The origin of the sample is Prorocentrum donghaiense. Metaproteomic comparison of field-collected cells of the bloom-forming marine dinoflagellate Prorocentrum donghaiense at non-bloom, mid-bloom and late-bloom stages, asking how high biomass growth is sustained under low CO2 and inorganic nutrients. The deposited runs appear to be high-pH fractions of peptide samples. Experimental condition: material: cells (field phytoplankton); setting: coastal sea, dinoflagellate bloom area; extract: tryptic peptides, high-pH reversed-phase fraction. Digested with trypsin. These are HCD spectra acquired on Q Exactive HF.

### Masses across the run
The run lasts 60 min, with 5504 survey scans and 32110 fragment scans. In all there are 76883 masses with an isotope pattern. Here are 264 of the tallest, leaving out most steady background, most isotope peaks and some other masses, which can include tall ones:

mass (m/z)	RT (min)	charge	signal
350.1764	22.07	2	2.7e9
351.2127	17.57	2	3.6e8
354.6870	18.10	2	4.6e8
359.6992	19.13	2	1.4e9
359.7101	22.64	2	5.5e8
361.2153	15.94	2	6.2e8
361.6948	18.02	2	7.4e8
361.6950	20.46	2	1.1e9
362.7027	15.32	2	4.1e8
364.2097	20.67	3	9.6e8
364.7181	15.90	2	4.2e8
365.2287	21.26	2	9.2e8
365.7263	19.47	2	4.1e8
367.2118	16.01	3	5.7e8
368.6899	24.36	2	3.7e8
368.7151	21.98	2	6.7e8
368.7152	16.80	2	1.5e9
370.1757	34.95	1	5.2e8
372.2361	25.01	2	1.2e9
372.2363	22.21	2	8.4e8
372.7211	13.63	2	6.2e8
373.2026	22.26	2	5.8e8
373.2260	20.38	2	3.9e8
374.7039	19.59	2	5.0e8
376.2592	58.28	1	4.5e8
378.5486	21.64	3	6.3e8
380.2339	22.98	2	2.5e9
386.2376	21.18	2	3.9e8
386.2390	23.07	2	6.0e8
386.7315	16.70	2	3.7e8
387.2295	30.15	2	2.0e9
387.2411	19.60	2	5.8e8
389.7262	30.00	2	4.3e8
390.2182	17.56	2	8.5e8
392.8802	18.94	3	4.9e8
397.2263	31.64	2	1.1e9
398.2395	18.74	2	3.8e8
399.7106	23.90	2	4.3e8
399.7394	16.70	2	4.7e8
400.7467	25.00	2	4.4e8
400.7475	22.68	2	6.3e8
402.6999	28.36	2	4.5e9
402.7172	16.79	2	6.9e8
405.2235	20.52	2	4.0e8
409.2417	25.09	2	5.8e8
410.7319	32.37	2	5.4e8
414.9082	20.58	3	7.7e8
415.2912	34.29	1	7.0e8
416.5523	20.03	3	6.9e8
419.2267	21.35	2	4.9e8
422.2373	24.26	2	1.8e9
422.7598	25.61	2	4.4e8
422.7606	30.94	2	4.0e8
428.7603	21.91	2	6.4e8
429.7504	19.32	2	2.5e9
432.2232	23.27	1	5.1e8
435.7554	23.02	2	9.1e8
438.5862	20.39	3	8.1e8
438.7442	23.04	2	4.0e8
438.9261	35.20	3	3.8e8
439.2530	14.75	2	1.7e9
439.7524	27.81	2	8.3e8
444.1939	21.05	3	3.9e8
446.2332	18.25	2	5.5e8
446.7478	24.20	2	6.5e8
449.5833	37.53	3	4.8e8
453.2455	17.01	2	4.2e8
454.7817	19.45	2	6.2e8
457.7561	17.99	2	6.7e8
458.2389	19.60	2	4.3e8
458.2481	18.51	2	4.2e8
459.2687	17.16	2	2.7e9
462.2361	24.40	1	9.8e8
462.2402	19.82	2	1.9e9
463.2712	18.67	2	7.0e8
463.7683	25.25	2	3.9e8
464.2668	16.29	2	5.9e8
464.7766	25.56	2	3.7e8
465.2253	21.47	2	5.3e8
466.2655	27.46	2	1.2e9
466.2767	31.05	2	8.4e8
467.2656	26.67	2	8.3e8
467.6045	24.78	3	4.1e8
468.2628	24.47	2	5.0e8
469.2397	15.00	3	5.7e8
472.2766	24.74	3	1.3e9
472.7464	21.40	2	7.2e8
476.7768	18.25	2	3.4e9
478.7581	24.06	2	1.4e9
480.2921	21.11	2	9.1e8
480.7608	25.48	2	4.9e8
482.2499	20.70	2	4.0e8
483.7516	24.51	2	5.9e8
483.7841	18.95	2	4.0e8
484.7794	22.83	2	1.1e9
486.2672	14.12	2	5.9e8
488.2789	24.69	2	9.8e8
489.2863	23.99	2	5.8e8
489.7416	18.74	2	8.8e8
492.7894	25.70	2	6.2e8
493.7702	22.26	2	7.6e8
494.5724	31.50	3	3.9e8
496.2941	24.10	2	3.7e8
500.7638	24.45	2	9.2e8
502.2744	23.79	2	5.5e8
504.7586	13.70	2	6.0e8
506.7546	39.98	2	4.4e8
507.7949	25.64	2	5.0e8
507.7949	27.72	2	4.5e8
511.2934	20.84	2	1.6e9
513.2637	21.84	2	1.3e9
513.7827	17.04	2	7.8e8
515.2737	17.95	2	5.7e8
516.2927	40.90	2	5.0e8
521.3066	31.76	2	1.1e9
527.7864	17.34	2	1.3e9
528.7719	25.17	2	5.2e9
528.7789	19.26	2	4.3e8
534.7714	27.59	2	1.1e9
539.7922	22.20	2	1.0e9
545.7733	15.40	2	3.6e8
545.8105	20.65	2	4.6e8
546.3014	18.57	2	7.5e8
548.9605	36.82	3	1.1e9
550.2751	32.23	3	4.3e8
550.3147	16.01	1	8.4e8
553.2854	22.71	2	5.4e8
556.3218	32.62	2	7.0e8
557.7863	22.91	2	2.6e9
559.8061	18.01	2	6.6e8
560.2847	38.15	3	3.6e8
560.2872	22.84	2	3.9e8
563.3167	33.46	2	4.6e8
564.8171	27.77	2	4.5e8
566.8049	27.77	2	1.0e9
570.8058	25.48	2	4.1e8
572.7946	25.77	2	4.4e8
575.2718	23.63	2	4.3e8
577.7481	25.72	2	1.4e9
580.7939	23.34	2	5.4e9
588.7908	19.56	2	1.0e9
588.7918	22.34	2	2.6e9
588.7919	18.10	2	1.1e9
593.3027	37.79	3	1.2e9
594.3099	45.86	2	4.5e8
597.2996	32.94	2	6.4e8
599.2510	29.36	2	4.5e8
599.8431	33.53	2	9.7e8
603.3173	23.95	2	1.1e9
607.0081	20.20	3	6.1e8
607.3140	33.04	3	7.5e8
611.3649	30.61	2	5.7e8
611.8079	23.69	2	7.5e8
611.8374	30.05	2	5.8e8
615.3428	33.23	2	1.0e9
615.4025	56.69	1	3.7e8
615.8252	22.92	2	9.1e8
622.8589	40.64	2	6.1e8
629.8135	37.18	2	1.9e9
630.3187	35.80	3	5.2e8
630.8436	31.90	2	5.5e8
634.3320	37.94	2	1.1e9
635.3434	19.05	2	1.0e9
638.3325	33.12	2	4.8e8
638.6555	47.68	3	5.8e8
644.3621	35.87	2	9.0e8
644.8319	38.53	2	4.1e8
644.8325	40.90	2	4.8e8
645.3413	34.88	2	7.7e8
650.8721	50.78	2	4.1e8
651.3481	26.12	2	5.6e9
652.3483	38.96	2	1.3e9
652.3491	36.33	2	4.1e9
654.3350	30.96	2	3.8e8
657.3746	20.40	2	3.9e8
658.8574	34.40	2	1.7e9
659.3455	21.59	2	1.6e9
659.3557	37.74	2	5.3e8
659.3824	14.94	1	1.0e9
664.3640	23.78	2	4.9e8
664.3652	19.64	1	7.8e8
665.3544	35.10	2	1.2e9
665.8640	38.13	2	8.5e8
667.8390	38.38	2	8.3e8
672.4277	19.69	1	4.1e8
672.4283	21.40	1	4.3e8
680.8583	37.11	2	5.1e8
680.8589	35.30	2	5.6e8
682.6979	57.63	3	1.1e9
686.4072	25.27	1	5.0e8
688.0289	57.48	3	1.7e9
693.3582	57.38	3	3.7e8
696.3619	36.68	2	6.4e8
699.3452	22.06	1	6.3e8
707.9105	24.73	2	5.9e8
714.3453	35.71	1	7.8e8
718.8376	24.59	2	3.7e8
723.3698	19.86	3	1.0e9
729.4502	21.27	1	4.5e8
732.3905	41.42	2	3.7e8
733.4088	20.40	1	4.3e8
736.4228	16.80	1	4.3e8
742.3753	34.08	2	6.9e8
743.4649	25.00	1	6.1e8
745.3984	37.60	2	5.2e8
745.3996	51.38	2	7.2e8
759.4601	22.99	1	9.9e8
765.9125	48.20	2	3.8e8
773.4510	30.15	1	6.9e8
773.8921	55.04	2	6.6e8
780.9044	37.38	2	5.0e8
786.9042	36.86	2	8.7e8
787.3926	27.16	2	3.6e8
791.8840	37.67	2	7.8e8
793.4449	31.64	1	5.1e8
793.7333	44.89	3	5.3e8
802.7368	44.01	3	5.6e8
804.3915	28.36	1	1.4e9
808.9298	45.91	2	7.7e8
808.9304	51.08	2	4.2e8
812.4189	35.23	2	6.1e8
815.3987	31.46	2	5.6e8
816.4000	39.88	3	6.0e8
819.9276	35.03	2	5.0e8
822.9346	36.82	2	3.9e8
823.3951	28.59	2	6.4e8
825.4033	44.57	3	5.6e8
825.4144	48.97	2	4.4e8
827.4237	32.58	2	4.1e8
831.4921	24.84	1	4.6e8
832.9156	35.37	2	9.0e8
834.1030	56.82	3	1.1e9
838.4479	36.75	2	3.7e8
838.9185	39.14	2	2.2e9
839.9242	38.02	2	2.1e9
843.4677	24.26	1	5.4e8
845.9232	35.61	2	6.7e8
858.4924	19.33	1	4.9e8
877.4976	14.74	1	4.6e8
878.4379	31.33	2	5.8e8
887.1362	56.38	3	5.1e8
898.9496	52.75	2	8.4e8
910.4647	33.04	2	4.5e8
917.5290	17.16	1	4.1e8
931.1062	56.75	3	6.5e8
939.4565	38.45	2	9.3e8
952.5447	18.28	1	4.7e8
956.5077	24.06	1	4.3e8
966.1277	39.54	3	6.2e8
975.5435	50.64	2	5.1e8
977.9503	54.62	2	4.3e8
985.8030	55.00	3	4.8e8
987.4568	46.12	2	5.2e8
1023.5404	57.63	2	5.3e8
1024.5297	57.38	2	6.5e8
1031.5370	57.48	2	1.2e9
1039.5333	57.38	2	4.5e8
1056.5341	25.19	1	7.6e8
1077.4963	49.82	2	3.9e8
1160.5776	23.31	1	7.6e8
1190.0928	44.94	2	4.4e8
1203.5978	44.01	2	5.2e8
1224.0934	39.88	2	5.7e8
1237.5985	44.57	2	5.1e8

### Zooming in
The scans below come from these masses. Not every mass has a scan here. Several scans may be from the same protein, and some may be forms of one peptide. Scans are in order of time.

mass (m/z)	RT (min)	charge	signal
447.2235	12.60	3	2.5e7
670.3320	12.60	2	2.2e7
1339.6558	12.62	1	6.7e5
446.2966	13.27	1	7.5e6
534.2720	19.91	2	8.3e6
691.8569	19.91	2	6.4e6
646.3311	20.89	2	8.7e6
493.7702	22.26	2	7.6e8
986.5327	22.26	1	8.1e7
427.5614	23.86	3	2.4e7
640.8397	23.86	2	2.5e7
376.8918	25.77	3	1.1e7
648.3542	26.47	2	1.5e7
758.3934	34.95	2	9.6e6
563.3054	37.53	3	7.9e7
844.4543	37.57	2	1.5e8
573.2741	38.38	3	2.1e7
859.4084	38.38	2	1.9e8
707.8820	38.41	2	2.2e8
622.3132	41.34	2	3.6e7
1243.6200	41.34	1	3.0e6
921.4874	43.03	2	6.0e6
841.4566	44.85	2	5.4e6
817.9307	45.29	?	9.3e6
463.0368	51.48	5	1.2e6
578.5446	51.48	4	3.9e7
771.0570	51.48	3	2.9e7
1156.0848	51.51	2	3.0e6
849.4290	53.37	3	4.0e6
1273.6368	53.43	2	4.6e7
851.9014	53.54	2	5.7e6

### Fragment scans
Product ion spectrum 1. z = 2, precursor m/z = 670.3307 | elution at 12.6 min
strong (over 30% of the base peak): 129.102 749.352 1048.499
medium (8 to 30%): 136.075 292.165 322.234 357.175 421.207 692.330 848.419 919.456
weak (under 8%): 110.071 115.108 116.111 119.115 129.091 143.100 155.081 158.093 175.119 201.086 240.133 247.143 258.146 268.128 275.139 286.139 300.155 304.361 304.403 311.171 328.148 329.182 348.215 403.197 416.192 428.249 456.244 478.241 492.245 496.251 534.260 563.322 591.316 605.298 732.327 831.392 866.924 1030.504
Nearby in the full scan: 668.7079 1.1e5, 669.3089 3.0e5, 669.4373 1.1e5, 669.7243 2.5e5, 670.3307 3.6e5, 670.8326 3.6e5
Proposed sequence: YKEAVGSATSGGGR
Assignment confidence: firm, 99%
Not ruled out: none found
Peaks accounted for:
m/z 749.352: y9
m/z 1048.499: y12
m/z 919.456: y11
m/z 848.419: y10
m/z 292.165: b2
m/z 421.207: b3
m/z 136.075: imm. Y
m/z 357.175: int(EAVG)
m/z 692.330: y8
m/z 591.316: b5
m/z 605.298: y7
m/z 492.245: b4
m/z 275.139: b2-NH3
m/z 175.119: y1
m/z 403.197: b3-H2O
m/z 534.260: y6
m/z 201.086: int(EA)
m/z 428.249: int(KEAV)
m/z 240.133: int(KE-H2O)
m/z 300.155: int(EAV)
m/z 329.182: int(KEA)
m/z 831.392: y10-NH3
m/z 258.146: int(KE)
m/z 416.192: y5-NH3
m/z 311.171: int(KEA-H2O)
m/z 158.093: y1-NH3
m/z 732.327: y9-NH3

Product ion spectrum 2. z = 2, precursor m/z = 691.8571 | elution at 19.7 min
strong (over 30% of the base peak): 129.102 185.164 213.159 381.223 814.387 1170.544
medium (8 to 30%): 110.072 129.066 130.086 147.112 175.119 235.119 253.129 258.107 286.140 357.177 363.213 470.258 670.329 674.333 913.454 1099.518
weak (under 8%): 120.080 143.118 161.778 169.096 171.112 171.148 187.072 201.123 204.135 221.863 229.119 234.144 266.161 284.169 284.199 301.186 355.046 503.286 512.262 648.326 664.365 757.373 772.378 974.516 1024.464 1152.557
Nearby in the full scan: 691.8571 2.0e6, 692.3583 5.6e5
Proposed sequence: IVAGEVGSSAMPHK
Assignment confidence: firm, 99%
Not ruled out: none found
Peaks accounted for:
m/z 185.164: a2
m/z 381.223: y3
m/z 213.159: b2
m/z 814.387: y8
m/z 1170.544: y12
m/z 129.102: y1-H2O
m/z 235.119: int(PH)
m/z 258.107: int(AGE)
m/z 110.072: imm. H
m/z 913.454: y9
m/z 147.112: y1
m/z 1099.518: y11
m/z 357.177: int(VAGE)
m/z 129.066: int(AG)
m/z 670.329: y6
m/z 470.258: b5
m/z 286.140: int(GEV)
m/z 363.213: y3-H2O
m/z 130.086: y1-NH3
m/z 757.373: y7
m/z 284.169: y2
m/z 266.161: y2-H2O
m/z 187.072: int(GE)
m/z 143.118: int(VA-CO)
m/z 512.262: y4
m/z 1152.557: y12-H2O
m/z 284.199: b3
m/z 171.112: int(VA)
m/z 201.123: int(EV-CO)
m/z 229.119: int(EV)

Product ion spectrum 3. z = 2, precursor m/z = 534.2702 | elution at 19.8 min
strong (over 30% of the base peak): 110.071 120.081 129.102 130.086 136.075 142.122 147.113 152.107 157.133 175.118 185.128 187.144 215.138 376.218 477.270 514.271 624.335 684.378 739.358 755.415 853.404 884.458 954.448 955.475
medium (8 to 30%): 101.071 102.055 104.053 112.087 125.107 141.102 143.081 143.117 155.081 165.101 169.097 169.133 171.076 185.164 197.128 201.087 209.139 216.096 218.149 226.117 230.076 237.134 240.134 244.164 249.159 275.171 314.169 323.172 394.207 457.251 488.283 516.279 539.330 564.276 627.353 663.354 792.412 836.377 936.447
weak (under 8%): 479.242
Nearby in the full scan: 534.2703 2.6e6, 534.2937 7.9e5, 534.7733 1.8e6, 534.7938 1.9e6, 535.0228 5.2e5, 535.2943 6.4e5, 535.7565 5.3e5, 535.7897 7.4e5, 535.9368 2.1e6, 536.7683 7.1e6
Proposed sequence: LTNDFTTGAK
Assignment confidence: firm, 99%
Not ruled out: none found
Peaks accounted for:
m/z 120.081: imm. F
m/z 187.144: a2
m/z 129.102: y1-H2O
m/z 853.404: y8
m/z 147.113: y1
m/z 130.086: y1-NH3
m/z 954.448: y9
m/z 739.358: y7
m/z 215.138: b2
m/z 624.335: y6
m/z 376.218: y4
m/z 477.270: y5
m/z 275.171: y3
m/z 197.128: b2-H2O
m/z 218.149: y2
m/z 936.447: y9-H2O
m/z 836.377: y8-NH3

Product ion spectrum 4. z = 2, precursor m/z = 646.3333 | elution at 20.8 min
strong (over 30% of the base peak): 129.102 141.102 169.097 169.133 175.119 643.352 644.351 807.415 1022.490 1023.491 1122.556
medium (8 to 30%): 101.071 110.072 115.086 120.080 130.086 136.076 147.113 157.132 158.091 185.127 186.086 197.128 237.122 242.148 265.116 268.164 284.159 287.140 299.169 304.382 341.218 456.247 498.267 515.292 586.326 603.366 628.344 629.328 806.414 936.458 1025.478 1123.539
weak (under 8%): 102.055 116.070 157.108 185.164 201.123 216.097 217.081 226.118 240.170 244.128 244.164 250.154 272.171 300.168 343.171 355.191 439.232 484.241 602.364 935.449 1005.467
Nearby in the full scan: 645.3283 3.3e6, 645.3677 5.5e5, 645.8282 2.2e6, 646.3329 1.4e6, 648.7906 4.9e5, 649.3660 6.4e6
Proposed sequence: APVSEYGAPSGVR at M+2
Assignment confidence: firm, 99%
Not ruled out: none found
Peaks accounted for:
m/z 169.097: b2
m/z 1023.491: y10+i
m/z 141.102: a2
m/z 175.119: y1
m/z 807.415: y8+i
m/z 644.351: y7+i
m/z 643.352: y7
m/z 1022.490: y10
m/z 806.414: y8
m/z 936.458: y9+i
m/z 515.292: y5
m/z 268.164: b3
m/z 136.076: imm. Y
m/z 284.159: int(PVS)
m/z 158.091: y1-NH3
m/z 456.247: a5
m/z 586.326: y6
m/z 498.267: y5-NH3
m/z 935.449: y9
m/z 250.154: b3-H2O
m/z 484.241: b5
m/z 355.191: b4
m/z 1005.467: y10-NH3
m/z 226.118: int(GAP)
m/z 102.055: imm. E
m/z 240.170: a3
m/z 157.108: y1-H2O
m/z 244.128: int(SGV)

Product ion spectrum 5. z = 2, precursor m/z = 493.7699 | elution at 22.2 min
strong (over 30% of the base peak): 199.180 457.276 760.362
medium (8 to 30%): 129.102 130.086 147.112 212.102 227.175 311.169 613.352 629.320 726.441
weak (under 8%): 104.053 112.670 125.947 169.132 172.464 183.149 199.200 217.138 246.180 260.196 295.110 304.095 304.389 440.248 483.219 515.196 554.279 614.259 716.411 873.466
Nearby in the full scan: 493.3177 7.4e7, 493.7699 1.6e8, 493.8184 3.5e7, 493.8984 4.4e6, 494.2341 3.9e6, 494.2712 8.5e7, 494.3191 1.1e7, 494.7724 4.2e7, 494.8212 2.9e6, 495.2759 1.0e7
Proposed sequence: IIMGDPNVK
Assignment confidence: firm, 99%
Not ruled out: none found
Peaks accounted for:
m/z 199.180: a2
m/z 457.276: y4
m/z 760.362: y7
m/z 147.112: y1
m/z 212.102: int(PN)
m/z 227.175: b2
m/z 130.086: y1-NH3
m/z 129.102: y1-H2O
m/z 311.169: int(PNV)
m/z 629.320: y6
m/z 104.053: imm. M
m/z 246.180: y2
m/z 304.095: int(MGD)
m/z 440.248: y4-NH3

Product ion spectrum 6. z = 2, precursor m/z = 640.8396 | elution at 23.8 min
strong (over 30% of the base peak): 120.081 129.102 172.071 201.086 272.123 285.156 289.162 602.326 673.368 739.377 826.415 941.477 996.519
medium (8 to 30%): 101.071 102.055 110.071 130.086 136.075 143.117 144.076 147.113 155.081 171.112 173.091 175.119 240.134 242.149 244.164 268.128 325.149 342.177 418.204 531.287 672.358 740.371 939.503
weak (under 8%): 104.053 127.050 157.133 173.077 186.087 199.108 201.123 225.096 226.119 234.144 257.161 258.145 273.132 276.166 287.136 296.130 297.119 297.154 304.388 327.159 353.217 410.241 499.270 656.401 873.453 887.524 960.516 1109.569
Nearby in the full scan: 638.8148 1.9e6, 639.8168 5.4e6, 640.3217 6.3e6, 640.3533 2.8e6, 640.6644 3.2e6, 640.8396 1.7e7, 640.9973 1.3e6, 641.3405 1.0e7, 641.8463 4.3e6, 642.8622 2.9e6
Proposed sequence: NGLGLSHALENR
Assignment confidence: firm, 99%
Not ruled out: none found
Peaks accounted for:
m/z 172.071: b2
m/z 996.519: y9
m/z 826.415: y7
m/z 289.162: y2
m/z 602.326: y5
m/z 739.377: y6
m/z 285.156: b3
m/z 175.119: y1
m/z 342.177: b4
m/z 531.287: y4
m/z 171.112: int(GL)
m/z 110.071: imm. H
m/z 102.055: imm. E
m/z 144.076: a2
m/z 143.117: int(GL-CO)
m/z 325.149: b4-NH3
m/z 939.503: y8
m/z 418.204: y3
m/z 268.128: b3-NH3
m/z 240.134: int(GLS-H2O)
m/z 257.161: a3
m/z 201.123: int(LS)
m/z 258.145: int(GLS)
m/z 225.096: int(SH)
m/z 173.077: b2+i

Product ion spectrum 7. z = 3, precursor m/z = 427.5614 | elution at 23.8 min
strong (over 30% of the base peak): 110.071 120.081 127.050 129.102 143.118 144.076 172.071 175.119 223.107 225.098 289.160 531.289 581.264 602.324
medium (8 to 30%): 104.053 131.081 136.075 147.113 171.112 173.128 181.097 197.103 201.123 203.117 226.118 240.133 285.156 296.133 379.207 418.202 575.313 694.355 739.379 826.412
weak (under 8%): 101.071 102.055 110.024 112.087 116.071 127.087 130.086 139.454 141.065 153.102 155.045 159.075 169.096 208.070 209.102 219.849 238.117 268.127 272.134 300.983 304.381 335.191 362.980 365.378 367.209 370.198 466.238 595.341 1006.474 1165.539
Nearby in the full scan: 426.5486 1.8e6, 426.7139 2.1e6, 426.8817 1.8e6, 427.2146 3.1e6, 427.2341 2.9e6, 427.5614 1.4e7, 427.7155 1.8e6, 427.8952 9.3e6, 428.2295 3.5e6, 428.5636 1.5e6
Same neutral mass as scan 6, in a different charge state and at about the same time. The peaks in common include scan 6's b3, y1, y2, y3, y4, y5, y6 and y7.
Proposed sequence: NGLGLSHALENR
Assignment confidence: firm, 99%
Not ruled out: none found
Peaks accounted for:
m/z 602.324: y5
m/z 110.071: imm. H
m/z 172.071: b2
m/z 143.118: int(GL-CO)
m/z 531.289: y4
m/z 289.160: y2
m/z 175.119: y1
m/z 225.098: int(SH)
m/z 144.076: a2
m/z 826.412: y7
m/z 739.379: y6
m/z 173.128: int(LS-CO)
m/z 171.112: int(GL)
m/z 418.202: y3
m/z 575.313: y11-NH3^2
m/z 201.123: int(LS)
m/z 285.156: b3
m/z 296.133: int(SHA)
m/z 197.103: int(SH-CO)
m/z 272.134: y2-NH3
m/z 112.087: imm. R-NH3
m/z 209.102: int(HA)
m/z 155.045: b2-NH3
m/z 102.055: imm. E
m/z 370.198: y6^2
m/z 268.127: b3-NH3

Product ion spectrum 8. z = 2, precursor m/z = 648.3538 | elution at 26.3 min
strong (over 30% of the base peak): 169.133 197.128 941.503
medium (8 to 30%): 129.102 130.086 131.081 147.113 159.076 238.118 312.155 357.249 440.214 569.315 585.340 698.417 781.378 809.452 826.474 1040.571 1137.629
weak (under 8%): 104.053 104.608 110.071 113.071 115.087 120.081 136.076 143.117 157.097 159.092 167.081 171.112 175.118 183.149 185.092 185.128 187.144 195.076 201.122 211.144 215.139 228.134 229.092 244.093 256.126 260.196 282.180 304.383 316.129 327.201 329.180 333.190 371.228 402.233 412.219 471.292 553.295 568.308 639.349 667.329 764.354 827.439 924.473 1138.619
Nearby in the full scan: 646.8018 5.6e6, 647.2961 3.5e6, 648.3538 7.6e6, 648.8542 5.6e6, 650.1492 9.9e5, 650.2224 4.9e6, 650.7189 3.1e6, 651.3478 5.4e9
Proposed sequence: ASPVDQINNPIK
Assignment confidence: firm, 99%
Not ruled out: none found
Peaks accounted for:
m/z 169.133: int(PV-CO)
m/z 941.503: y8
m/z 197.128: int(PV)
m/z 357.249: y3
m/z 312.155: int(PVD)
m/z 1040.571: y9
m/z 147.113: y1
m/z 585.340: y5
m/z 698.417: y6
m/z 129.102: y1-H2O
m/z 826.474: y7
m/z 238.118: b3-H2O
m/z 131.081: a2
m/z 809.452: y7-NH3
m/z 440.214: int(PVDQ)
m/z 159.076: b2
m/z 130.086: y1-NH3
m/z 569.315: y10^2
m/z 1137.629: y10
m/z 183.149: int(PI-CO)
m/z 471.292: y4
m/z 244.093: int(DQ)
m/z 256.126: b3
m/z 924.473: y8-NH3
m/z 211.144: int(PI)
m/z 568.308: y5-NH3
m/z 553.295: int(PVDQI)
m/z 185.092: int(SP)
m/z 157.097: int(SP-CO)
m/z 229.092: int(NN)
m/z 639.349: precursor-H2O^2
m/z 167.081: int(SP-H2O)
m/z 228.134: a3
m/z 260.196: y2

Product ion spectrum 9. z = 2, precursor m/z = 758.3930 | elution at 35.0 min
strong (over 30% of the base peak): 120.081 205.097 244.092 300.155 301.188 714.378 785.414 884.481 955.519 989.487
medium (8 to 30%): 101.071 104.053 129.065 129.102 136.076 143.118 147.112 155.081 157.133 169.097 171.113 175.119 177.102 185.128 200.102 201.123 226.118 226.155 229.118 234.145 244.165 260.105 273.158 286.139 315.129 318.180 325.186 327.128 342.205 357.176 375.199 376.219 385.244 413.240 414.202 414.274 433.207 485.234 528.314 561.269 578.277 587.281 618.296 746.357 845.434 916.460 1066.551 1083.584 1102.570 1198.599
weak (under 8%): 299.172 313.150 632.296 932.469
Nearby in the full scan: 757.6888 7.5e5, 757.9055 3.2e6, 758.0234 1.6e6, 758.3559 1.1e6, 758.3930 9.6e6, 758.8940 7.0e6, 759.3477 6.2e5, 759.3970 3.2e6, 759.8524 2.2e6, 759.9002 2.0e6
Proposed sequence: unidentified

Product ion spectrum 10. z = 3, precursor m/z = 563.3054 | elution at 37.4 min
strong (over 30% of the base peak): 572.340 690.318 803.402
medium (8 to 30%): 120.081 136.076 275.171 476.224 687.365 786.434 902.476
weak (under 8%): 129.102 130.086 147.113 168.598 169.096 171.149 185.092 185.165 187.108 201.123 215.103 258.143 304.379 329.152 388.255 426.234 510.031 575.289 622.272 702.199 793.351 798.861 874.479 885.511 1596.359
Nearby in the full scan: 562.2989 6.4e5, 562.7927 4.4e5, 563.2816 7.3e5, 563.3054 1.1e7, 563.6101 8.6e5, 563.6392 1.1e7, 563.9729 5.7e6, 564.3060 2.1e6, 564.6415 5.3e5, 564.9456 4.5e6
Proposed sequence: RGDFVDIVVDPSIQK
Assignment confidence: firm, 99%
Not ruled out: none found
Peaks accounted for:
m/z 690.318: b6
m/z 572.340: y5
m/z 803.402: b7
m/z 786.434: y7
m/z 275.171: y2
m/z 120.081: imm. F
m/z 902.476: b8
m/z 687.365: y6
m/z 476.224: b4
m/z 147.113: y1
m/z 129.102: y1-H2O
m/z 329.152: b3
m/z 258.143: y2-NH3
m/z 201.123: int(SI)
m/z 426.234: int(PSIQ)
m/z 215.103: int(VD)
m/z 185.092: int(PS)
m/z 130.086: y1-NH3
m/z 575.289: b5
m/z 874.479: a8
m/z 885.511: y8
m/z 187.108: int(VD-CO)
m/z 388.255: y3

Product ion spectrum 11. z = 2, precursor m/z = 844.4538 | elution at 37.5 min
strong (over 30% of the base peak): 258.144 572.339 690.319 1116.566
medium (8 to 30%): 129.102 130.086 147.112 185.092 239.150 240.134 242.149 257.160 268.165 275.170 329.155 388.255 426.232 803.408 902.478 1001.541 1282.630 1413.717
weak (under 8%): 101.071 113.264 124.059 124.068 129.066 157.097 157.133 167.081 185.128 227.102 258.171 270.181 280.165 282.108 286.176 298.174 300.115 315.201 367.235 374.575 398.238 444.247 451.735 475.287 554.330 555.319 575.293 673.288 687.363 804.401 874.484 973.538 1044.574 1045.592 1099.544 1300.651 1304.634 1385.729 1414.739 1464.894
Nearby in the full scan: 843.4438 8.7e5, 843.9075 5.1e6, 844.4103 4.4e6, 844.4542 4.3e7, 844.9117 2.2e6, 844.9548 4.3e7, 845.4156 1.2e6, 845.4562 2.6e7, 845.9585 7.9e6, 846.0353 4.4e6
The same neutral mass as scan 10, at another charge and at about the same time. Recurring here: that scan's b6, b7, b8, y1, y2, y3, y5 and y6.
Proposed sequence: RGDFVDIVVDPSIQK
Assignment confidence: firm, 99%
Not ruled out: none found
Peaks accounted for:
m/z 1116.566: b10
m/z 572.339: y5
m/z 258.144: y2-NH3
m/z 690.319: b6
m/z 275.170: y2
m/z 257.160: y2-H2O
m/z 129.102: y1-H2O
m/z 147.112: y1
m/z 329.155: b3
m/z 1001.541: b9
m/z 426.232: int(PSIQ)
m/z 902.478: b8
m/z 130.086: y1-NH3
m/z 803.408: b7
m/z 185.092: int(PS)
m/z 388.255: y3
m/z 1282.630: b12-H2O
m/z 242.149: int(IQ)
m/z 554.330: y5-H2O
m/z 101.071: imm. Q
m/z 1300.651: b12
m/z 1099.544: b10-NH3
m/z 280.165: int(PSI-H2O)
m/z 555.319: y5-NH3
m/z 157.097: int(PS-CO)
m/z 167.081: int(PS-H2O)
m/z 575.293: b5
m/z 973.538: a9
m/z 475.287: y4
m/z 298.174: int(PSI)
m/z 451.735: b8^2
m/z 673.288: b6-NH3
m/z 687.363: y6

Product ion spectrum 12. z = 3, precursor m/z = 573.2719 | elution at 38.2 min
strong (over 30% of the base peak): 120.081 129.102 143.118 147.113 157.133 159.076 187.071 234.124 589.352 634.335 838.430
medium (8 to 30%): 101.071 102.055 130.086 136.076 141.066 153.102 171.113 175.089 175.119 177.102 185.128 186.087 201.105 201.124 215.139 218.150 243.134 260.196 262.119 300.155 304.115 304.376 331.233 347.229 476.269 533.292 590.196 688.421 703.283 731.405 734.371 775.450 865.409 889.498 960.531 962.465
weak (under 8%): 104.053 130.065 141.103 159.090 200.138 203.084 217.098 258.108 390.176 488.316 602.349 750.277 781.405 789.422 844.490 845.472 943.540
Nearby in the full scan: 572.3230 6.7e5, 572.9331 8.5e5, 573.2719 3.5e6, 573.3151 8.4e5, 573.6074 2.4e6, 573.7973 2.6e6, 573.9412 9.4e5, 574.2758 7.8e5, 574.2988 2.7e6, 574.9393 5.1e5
Proposed sequence: NFQEM(+15.99)TLGFTSDIAK
Assignment confidence: firm, 99%
Not ruled out: none found
Peaks accounted for:
m/z 120.081: imm. F
m/z 147.113: y1
m/z 838.430: y8
m/z 129.102: y1-H2O
m/z 634.335: y6
m/z 234.124: a2
m/z 130.086: y1-NH3
m/z 218.150: y2
m/z 331.233: y3
m/z 101.071: imm. Q
m/z 201.124: y2-NH3
m/z 262.119: b2
m/z 533.292: y5
m/z 102.055: imm. E
m/z 304.115: int(TSD)
m/z 300.155: int(DIA)
m/z 104.053: imm. M
m/z 390.176: b3
m/z 781.405: y7
m/z 750.277: b6-NH3
m/z 200.138: y2-H2O

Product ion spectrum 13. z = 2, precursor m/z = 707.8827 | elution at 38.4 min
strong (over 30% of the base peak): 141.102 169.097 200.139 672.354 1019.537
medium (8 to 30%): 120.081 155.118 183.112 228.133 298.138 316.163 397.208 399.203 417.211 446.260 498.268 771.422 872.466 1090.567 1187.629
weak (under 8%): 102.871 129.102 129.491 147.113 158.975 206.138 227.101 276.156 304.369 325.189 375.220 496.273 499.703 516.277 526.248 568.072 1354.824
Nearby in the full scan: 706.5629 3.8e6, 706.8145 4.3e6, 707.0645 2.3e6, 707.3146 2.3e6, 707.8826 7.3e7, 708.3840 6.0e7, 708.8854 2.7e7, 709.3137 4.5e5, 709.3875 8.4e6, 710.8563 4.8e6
Proposed sequence: no peptide assigned

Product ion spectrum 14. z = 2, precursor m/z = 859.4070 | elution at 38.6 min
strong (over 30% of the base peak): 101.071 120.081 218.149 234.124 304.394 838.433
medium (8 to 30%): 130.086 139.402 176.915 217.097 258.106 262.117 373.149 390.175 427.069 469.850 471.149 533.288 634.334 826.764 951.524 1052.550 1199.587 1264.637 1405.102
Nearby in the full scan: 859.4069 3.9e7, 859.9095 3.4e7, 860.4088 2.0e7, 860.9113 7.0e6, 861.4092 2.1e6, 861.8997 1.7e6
The same neutral mass as scan 12, at another charge and at about the same time. The peaks in common include scan 12's b2, b3, y2, y5, y6 and y8.
Proposed sequence: NFQEM(+15.99)TLGFTSDIAK
Assignment confidence: firm, 99%
Not ruled out: none found
Peaks accounted for:
m/z 838.433: y8
m/z 234.124: a2
m/z 120.081: imm. F
m/z 101.071: imm. Q
m/z 218.149: y2
m/z 634.334: y6
m/z 390.175: b3
m/z 262.117: b2
m/z 533.288: y5
m/z 951.524: y9
m/z 1052.550: y10
m/z 1264.637: y12-CH4SO
m/z 373.149: b3-NH3
m/z 130.086: y1-NH3
m/z 1199.587: y11
m/z 258.106: int(QE)

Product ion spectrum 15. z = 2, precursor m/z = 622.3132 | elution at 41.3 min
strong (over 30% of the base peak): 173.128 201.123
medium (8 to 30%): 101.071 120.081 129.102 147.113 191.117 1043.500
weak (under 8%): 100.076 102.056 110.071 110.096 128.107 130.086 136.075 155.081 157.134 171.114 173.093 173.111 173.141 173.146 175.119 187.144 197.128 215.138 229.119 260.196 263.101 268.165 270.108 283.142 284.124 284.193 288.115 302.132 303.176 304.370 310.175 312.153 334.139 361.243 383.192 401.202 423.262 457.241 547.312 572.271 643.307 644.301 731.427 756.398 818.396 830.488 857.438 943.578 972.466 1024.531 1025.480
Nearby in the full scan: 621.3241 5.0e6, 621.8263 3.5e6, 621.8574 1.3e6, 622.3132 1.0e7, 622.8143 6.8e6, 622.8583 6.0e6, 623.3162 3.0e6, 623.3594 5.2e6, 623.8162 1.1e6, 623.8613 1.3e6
Proposed sequence: TVADTIADFYK
Assignment confidence: firm, 99%
Not ruled out: none found
Peaks accounted for:
m/z 173.128: a2
m/z 201.123: b2
m/z 120.081: imm. F
m/z 1043.500: y9
m/z 129.102: y1-H2O
m/z 147.113: y1
m/z 643.307: y5
m/z 457.241: y3
m/z 310.175: y2
m/z 136.075: imm. Y
m/z 572.271: y4
m/z 187.144: int(TI-CO)
m/z 215.138: int(TI)
m/z 130.086: y1-NH3
m/z 972.466: y8
m/z 857.438: y7
m/z 401.202: int(ADTI)
m/z 171.114: int(VA)
m/z 263.101: int(DF)
m/z 334.139: int(ADF)
m/z 756.398: y6
m/z 197.128: int(TI-H2O)

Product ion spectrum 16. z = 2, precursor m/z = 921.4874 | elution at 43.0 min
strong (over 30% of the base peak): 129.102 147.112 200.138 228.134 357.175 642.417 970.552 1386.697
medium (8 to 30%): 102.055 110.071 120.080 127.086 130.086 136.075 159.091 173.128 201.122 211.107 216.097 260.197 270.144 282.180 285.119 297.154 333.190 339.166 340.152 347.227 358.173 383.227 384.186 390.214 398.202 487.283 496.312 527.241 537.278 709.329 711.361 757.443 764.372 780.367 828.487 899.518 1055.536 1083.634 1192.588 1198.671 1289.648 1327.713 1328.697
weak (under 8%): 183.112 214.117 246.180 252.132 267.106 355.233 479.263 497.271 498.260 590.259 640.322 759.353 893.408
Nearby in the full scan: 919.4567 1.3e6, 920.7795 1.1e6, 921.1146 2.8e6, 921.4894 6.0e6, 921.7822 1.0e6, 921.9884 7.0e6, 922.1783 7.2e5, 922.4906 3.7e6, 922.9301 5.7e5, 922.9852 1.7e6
Proposed sequence: VGGTSIEDIAAADPTAIIK
Assignment confidence: good, 90%
Not ruled out: none found
Peaks accounted for:
m/z 642.417: y6
m/z 970.552: y10
m/z 147.112: y1
m/z 129.102: a2
m/z 899.518: y9
m/z 1327.713: y13
m/z 383.227: int(PTAI)
m/z 384.186: b5-H2O
m/z 130.086: y1-NH3
m/z 828.487: y8
m/z 1198.671: y12
m/z 260.197: y2
m/z 270.144: int(PTA)
m/z 102.055: imm. E
m/z 1083.634: y11
m/z 496.312: int(PTAII)
m/z 757.443: y7
m/z 216.097: int(GGT)
m/z 297.154: b4-H2O
m/z 214.117: b3
m/z 759.353: b8
m/z 497.271: b6-H2O
m/z 252.132: int(PTA-H2O)

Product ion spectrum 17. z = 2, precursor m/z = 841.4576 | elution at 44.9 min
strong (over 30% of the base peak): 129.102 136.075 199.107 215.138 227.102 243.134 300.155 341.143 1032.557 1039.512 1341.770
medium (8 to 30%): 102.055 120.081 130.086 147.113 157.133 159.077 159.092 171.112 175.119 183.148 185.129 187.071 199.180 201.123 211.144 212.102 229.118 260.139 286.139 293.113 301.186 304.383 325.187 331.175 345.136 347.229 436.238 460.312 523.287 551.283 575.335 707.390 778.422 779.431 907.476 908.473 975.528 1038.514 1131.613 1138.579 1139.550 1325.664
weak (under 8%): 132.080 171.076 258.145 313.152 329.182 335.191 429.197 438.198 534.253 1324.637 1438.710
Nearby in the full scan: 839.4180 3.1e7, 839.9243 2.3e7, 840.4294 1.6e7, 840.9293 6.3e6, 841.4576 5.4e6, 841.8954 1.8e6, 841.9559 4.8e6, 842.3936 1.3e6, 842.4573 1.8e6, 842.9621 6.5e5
Proposed sequence: PENPLVGAESIDLSLK
Assignment confidence: firm, 99%
Not ruled out: none found
Peaks accounted for:
m/z 341.143: b3
m/z 227.102: b2
m/z 1032.557: y10
m/z 129.102: y1-H2O
m/z 1341.770: y13
m/z 199.107: a2
m/z 1131.613: y11
m/z 147.113: y1
m/z 102.055: imm. E
m/z 325.187: int(NPL)
m/z 130.086: y1-NH3
m/z 551.283: b5
m/z 460.312: y4
m/z 575.335: y5
m/z 347.229: y3
m/z 523.287: a5
m/z 975.528: y9
m/z 313.152: a3
m/z 438.198: b4
m/z 534.253: b5-NH3

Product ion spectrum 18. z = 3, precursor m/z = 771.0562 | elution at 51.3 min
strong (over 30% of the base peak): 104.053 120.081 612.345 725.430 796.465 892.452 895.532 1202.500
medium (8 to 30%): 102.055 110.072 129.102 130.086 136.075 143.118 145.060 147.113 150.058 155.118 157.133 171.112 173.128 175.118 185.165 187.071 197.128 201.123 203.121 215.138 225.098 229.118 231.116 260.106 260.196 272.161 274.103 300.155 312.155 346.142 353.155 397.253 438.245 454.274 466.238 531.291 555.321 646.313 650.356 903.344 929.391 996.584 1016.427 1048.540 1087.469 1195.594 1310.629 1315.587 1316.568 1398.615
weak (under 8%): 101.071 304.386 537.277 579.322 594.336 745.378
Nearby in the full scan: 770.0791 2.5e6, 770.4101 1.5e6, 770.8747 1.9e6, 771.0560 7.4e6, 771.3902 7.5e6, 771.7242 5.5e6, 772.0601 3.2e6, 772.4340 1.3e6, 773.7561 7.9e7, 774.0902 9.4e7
Proposed sequence: SGETEDHFLADLTVALGTGHLK
Assignment confidence: firm, 99%
Not ruled out: none found
Peaks accounted for:
m/z 796.465: y8
m/z 612.345: y6
m/z 725.430: y7
m/z 1202.500: b11
m/z 120.081: imm. F
m/z 895.532: y9
m/z 173.128: int(TV-CO)
m/z 1398.615: b13-H2O
m/z 201.123: int(TV)
m/z 147.113: y1
m/z 1087.469: b10
m/z 996.584: y10
m/z 110.072: imm. H
m/z 145.060: b2
m/z 903.344: b8
m/z 555.321: y5
m/z 1016.427: b9
m/z 274.103: b3
m/z 1315.587: b12
m/z 397.253: y3
m/z 130.086: y1-NH3
m/z 129.102: y1-H2O
m/z 143.118: int(VA-CO)
m/z 171.112: int(VA)
m/z 102.055: imm. E
m/z 454.274: y4
m/z 260.196: y2
m/z 300.155: int(LAD)
m/z 272.161: int(TVA)
m/z 353.155: int(GTGH)
m/z 187.071: int(GE)
m/z 215.138: int(LT)
m/z 197.128: int(LT-H2O)
m/z 229.118: int(DL)
m/z 594.336: y6-H2O

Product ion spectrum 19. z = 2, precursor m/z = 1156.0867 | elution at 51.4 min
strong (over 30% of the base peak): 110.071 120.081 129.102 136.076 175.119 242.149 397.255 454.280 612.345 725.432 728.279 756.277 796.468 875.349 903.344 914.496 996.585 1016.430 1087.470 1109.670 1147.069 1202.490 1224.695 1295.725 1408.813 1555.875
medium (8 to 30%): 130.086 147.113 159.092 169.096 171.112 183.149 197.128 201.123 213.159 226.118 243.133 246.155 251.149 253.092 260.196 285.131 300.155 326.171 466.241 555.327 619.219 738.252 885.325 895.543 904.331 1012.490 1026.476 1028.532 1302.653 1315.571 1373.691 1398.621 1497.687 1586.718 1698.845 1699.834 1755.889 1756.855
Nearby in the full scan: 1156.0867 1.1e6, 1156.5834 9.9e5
The same neutral mass as scan 18, at another charge and at about the same time. Shared peaks include scan 18's y3, y4, y5, y6, y7, y8, y9 and y10.
Proposed sequence: SGETEDHFLADLTVALGTGHLK
Assignment confidence: firm, 99%
Not ruled out: none found
Peaks accounted for:
m/z 903.344: b8
m/z 612.345: y6
m/z 756.277: b7
m/z 110.071: imm. H
m/z 1016.430: b9
m/z 1295.725: y13
m/z 1408.813: y14
m/z 796.468: y8
m/z 242.149: int(ALG)
m/z 728.279: a7
m/z 1202.490: b11
m/z 1224.695: y12
m/z 1109.670: y11
m/z 1555.875: y15
m/z 875.349: a8
m/z 725.432: y7
m/z 129.102: y1-H2O
m/z 454.280: y4
m/z 120.081: imm. F
m/z 996.585: y10
m/z 1087.470: b10
m/z 1147.069: precursor-H2O^2
m/z 397.255: y3
m/z 895.543: y9
m/z 555.327: y5
m/z 1586.718: b15
m/z 1699.834: b16
m/z 1497.687: b14-H2O
m/z 1315.571: b12
m/z 147.113: y1
m/z 1398.621: b13-H2O
m/z 885.325: b8-H2O
m/z 251.149: int(HL)
m/z 1026.476: b20^2
m/z 171.112: int(VA)
m/z 1756.855: b17
m/z 260.196: y2
m/z 130.086: y1-NH3
m/z 253.092: int(DH)
m/z 201.123: int(TV)
m/z 619.219: b6
m/z 300.155: int(LAD)

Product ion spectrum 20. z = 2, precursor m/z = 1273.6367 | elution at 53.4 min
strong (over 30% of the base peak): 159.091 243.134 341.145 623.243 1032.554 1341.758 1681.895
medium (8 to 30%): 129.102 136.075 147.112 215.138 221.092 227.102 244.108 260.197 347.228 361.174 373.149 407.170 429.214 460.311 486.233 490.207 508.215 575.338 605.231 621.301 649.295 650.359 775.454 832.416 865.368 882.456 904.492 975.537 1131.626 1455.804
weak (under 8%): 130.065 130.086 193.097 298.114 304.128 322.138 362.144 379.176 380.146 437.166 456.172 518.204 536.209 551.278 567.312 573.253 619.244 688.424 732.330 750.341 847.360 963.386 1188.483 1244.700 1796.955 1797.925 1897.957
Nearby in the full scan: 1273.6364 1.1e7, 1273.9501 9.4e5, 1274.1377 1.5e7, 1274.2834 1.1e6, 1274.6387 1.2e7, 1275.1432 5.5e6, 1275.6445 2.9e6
Compared with scan 17, the neutral mass is about 864.36 Da heavier. Recurring here: scan 17's y1, y3, y4, y5, y9, y10, y11 and y13.
Proposed sequence: IEWGYTDPENPLVGAESIDLSLK
Assignment confidence: firm, 99%
Not ruled out: none found
Peaks accounted for:
m/z 1032.554: y10
m/z 159.091: imm. W
m/z 1341.758: y13
m/z 1681.895: y16
m/z 341.145: int(PEN)
m/z 243.134: b2
m/z 486.233: b4
m/z 1131.626: y11
m/z 347.228: y3
m/z 575.338: y5
m/z 136.075: imm. Y
m/z 460.311: y4
m/z 775.454: y7
m/z 244.108: int(WG)
m/z 407.170: int(WGY)
m/z 227.102: int(PE)
m/z 1455.804: y14
m/z 904.492: y8
m/z 147.112: y1
m/z 865.368: b7
m/z 621.301: a5
m/z 975.537: y9
m/z 649.295: b5
m/z 508.215: int(WGYT)
m/z 260.197: y2
m/z 215.138: a2
m/z 429.214: b3
m/z 221.092: int(GY)
m/z 373.149: int(EWG)
m/z 129.102: y1-H2O
m/z 536.209: int(EWGY)
m/z 551.278: int(PENPL)
m/z 193.097: int(GY-CO)
m/z 732.330: b6-H2O
m/z 688.424: y6
m/z 437.166: int(GYTD)
m/z 847.360: b7-H2O
m/z 456.172: int(DPEN)
m/z 1897.957: y18
m/z 380.146: int(YTD)
m/z 304.128: int(GYT-H2O)
m/z 130.086: y1-NH3
m/z 750.341: b6
m/z 1244.700: y12
m/z 1188.483: b10-NH3
m/z 322.138: int(GYT)
m/z 567.312: int(PLVGAE)

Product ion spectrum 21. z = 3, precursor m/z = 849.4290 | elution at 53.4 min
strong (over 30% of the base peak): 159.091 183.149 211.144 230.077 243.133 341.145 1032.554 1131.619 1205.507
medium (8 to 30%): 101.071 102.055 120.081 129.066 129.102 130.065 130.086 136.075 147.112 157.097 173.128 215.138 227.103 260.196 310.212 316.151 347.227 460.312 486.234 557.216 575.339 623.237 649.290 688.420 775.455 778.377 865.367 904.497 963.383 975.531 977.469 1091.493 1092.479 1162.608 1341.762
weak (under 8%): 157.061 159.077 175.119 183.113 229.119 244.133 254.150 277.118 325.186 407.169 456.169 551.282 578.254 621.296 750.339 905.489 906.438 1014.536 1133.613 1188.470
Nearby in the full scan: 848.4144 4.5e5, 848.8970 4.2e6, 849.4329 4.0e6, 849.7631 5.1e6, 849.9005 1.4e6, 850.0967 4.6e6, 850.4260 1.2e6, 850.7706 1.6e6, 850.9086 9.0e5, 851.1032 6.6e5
The same neutral mass as scan 20, at another charge and at about the same time. Recurring here: that scan's y5, y6, y7, y8, y9, y10, y11 and y13.
Proposed sequence: IEWGYTDPENPLVGAESIDLSLK
Assignment confidence: firm, 99%
Not ruled out: none found
Peaks accounted for:
m/z 1032.554: y10
m/z 159.091: imm. W
m/z 341.145: int(PEN)
m/z 1131.619: y11
m/z 183.149: int(PL-CO)
m/z 243.133: b2
m/z 211.144: int(PL)
m/z 1205.507: b10
m/z 347.227: y3
m/z 215.138: a2
m/z 775.455: y7
m/z 460.312: y4
m/z 136.075: imm. Y
m/z 865.367: b7
m/z 575.339: y5
m/z 129.102: y1-H2O
m/z 147.112: y1
m/z 904.497: y8
m/z 975.531: y9
m/z 227.103: int(PE)
m/z 486.234: b4
m/z 649.290: b5
m/z 102.055: imm. E
m/z 1341.762: y13
m/z 260.196: y2
m/z 688.420: y6
m/z 101.071: int(GA-CO)
m/z 130.086: y1-NH3
m/z 157.097: int(VG)
m/z 316.151: int(SID)
m/z 310.212: int(PLV)
m/z 129.066: int(GA)
m/z 750.339: b6
m/z 551.282: int(PENPL)
m/z 1014.536: y10-H2O
m/z 229.119: int(ID)
m/z 1188.470: b10-NH3
m/z 407.169: int(WGY)
m/z 456.169: int(DPEN)
m/z 325.186: int(NPL)

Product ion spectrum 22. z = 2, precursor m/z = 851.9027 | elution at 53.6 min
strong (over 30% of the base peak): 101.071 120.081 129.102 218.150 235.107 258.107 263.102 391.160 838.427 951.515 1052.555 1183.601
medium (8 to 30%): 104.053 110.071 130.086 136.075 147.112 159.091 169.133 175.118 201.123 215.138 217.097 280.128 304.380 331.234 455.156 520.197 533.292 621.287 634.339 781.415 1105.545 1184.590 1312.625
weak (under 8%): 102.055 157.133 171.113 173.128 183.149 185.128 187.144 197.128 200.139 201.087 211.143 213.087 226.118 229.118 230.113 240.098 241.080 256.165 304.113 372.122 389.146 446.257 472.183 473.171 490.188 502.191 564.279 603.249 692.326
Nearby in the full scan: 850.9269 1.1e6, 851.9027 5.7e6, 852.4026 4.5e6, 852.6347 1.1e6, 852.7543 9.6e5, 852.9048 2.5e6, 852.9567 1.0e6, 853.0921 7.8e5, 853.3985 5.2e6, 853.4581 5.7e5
Against scan 12, this peptide measures about 15.00 Da lighter. Recurring here: that scan's y1, y2, y3, y5, y6, y7 and y8.
Proposed sequence: N(+0.98)FQEMTLGFTSDIAK
Assignment confidence: firm, 98%
Not ruled out: none found
Peaks accounted for:
m/z 120.081: imm. F
m/z 235.107: a2
m/z 838.427: y8
m/z 101.071: imm. Q
m/z 1052.555: y10
m/z 263.102: b2
m/z 258.107: int(QE)
m/z 129.102: y1-H2O
m/z 391.160: b3
m/z 951.515: y9
m/z 218.150: y2
m/z 1183.601: y11
m/z 634.339: y6
m/z 520.197: b4
m/z 147.112: y1
m/z 781.415: y7
m/z 1312.625: y12
m/z 104.053: imm. M
m/z 533.292: y5
m/z 331.234: y3
m/z 201.123: y2-NH3
m/z 130.086: y1-NH3
m/z 215.138: int(TL)
m/z 389.146: int(QEM)
m/z 171.113: int(LG)
m/z 197.128: int(TL-H2O)
m/z 446.257: y4
m/z 240.098: int(QE-H2O)
m/z 230.113: int(QE-CO)
m/z 157.133: int(IA-CO)
m/z 102.055: imm. E
m/z 187.144: int(TL-CO)
m/z 200.139: y2-H2O
m/z 502.191: b4-H2O
m/z 304.113: int(TSD)
m/z 229.118: int(DI)
m/z 185.128: int(IA)

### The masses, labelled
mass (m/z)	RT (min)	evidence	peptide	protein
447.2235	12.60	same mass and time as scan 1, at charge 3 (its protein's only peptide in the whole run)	YKEAVGSATSGGGR	Homoserine dehydrogenase (A0ABN9VRR8) (rests on one peptide)
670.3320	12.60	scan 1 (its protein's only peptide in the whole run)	YKEAVGSATSGGGR	Homoserine dehydrogenase (A0ABN9VRR8) (rests on one peptide)
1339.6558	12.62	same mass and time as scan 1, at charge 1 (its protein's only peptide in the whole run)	YKEAVGSATSGGGR	Homoserine dehydrogenase (A0ABN9VRR8) (rests on one peptide)
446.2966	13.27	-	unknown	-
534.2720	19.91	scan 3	LTNDFTTGAK	Succinate--CoA ligase [ADP-forming] subunit beta, mitochondrial (A0ABN9VWU7)
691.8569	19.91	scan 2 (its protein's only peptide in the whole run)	IVAGEVGSSAMPHK	Adenylosuccinate lyase (A0ABN9YFJ4) (rests on one peptide)
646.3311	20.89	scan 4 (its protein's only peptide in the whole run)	APVSEYGAPSGVR at M+2	ATP synthase subunit a, chloroplastic (A0ABN9XX93) (rests on one peptide)
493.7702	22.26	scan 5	IIMGDPNVK	Succinate--CoA ligase [ADP-forming] subunit beta, mitochondrial (A0ABN9VWU7)
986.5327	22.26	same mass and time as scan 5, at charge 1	IIMGDPNVK	Succinate--CoA ligase [ADP-forming] subunit beta, mitochondrial (A0ABN9VWU7)
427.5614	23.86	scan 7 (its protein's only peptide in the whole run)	NGLGLSHALENR	argininosuccinate synthase (A0ABN9V2U3) (rests on one peptide)
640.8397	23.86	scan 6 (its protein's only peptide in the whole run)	NGLGLSHALENR	argininosuccinate synthase (A0ABN9V2U3) (rests on one peptide)
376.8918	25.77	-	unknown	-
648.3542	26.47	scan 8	ASPVDQINNPIK	Uncharacterized protein (A0ABN9SRE8)
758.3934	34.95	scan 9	unknown	-
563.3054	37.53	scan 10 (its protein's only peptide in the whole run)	RGDFVDIVVDPSIQK	Ribosomal protein L21 (A0ABN9SZZ1) (rests on one peptide)
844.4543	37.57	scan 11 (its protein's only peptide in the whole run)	RGDFVDIVVDPSIQK	Ribosomal protein L21 (A0ABN9SZZ1) (rests on one peptide)
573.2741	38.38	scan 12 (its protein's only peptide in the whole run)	NFQEM(+15.99)TLGFTSDIAK	ATP synthase subunit a, chloroplastic (A0ABN9XX93) (rests on one peptide)
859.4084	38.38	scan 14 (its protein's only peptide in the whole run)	NFQEM(+15.99)TLGFTSDIAK	ATP synthase subunit a, chloroplastic (A0ABN9XX93) (rests on one peptide)
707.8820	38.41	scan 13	unknown	-
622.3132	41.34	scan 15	TVADTIADFYK	Uncharacterized protein (A0ABN9SRE8)
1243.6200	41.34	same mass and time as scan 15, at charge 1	TVADTIADFYK	Uncharacterized protein (A0ABN9SRE8)
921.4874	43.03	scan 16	VGGTSIEDIAAADPTAIIK	Succinate--CoA ligase [ADP-forming] subunit beta, mitochondrial (A0ABN9VWU7)
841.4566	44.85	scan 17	PENPLVGAESIDLSLK	Uncharacterized protein (A0ABN9T397)
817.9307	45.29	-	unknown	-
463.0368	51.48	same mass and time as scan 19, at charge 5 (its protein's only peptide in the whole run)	SGETEDHFLADLTVALGTGHLK	phosphopyruvate hydratase (A0ABN9RDG4) (rests on one peptide)
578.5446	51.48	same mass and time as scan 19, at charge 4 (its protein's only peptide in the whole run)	SGETEDHFLADLTVALGTGHLK	phosphopyruvate hydratase (A0ABN9RDG4) (rests on one peptide)
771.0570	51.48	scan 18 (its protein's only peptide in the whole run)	SGETEDHFLADLTVALGTGHLK	phosphopyruvate hydratase (A0ABN9RDG4) (rests on one peptide)
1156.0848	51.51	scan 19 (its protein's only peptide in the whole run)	SGETEDHFLADLTVALGTGHLK	phosphopyruvate hydratase (A0ABN9RDG4) (rests on one peptide)
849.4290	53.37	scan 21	IEWGYTDPENPLVGAESIDLSLK	Uncharacterized protein (A0ABN9T397)
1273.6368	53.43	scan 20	IEWGYTDPENPLVGAESIDLSLK	Uncharacterized protein (A0ABN9T397)
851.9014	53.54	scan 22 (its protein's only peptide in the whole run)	N(+0.98)FQEMTLGFTSDIAK	ATP synthase subunit a, chloroplastic (A0ABN9XX93) (rests on one peptide)

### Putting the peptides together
- Scans 3, 5 and 16: 3 peptides of Succinate--CoA ligase [ADP-forming] subunit beta, mitochondrial (PCOR1329_LOCUS61974, A0ABN9VWU7, Prorocentrum cordatum). These scans cover residues 166-184, 342-350 and 411-420 of its 428 residues.
- Scans 4, 12, 14 and 22: 2 peptides of ATP synthase subunit a, chloroplastic (PCOR1329_LOCUS80645, A0ABN9XX93, Prorocentrum cordatum). These scans cover residues 102-129 of its 616 residues.
- Scans 8 and 15: 2 peptides of Uncharacterized protein (PCOR1329_LOCUS31940, A0ABN9SRE8, Prorocentrum cordatum). These scans cover residues 101-123 of its 347 residues.
- Scans 17, 20 and 21: 2 peptides of Uncharacterized protein (PCOR1329_LOCUS35078, A0ABN9T397, Prorocentrum cordatum). These scans cover residues 209-231 of its 242 residues.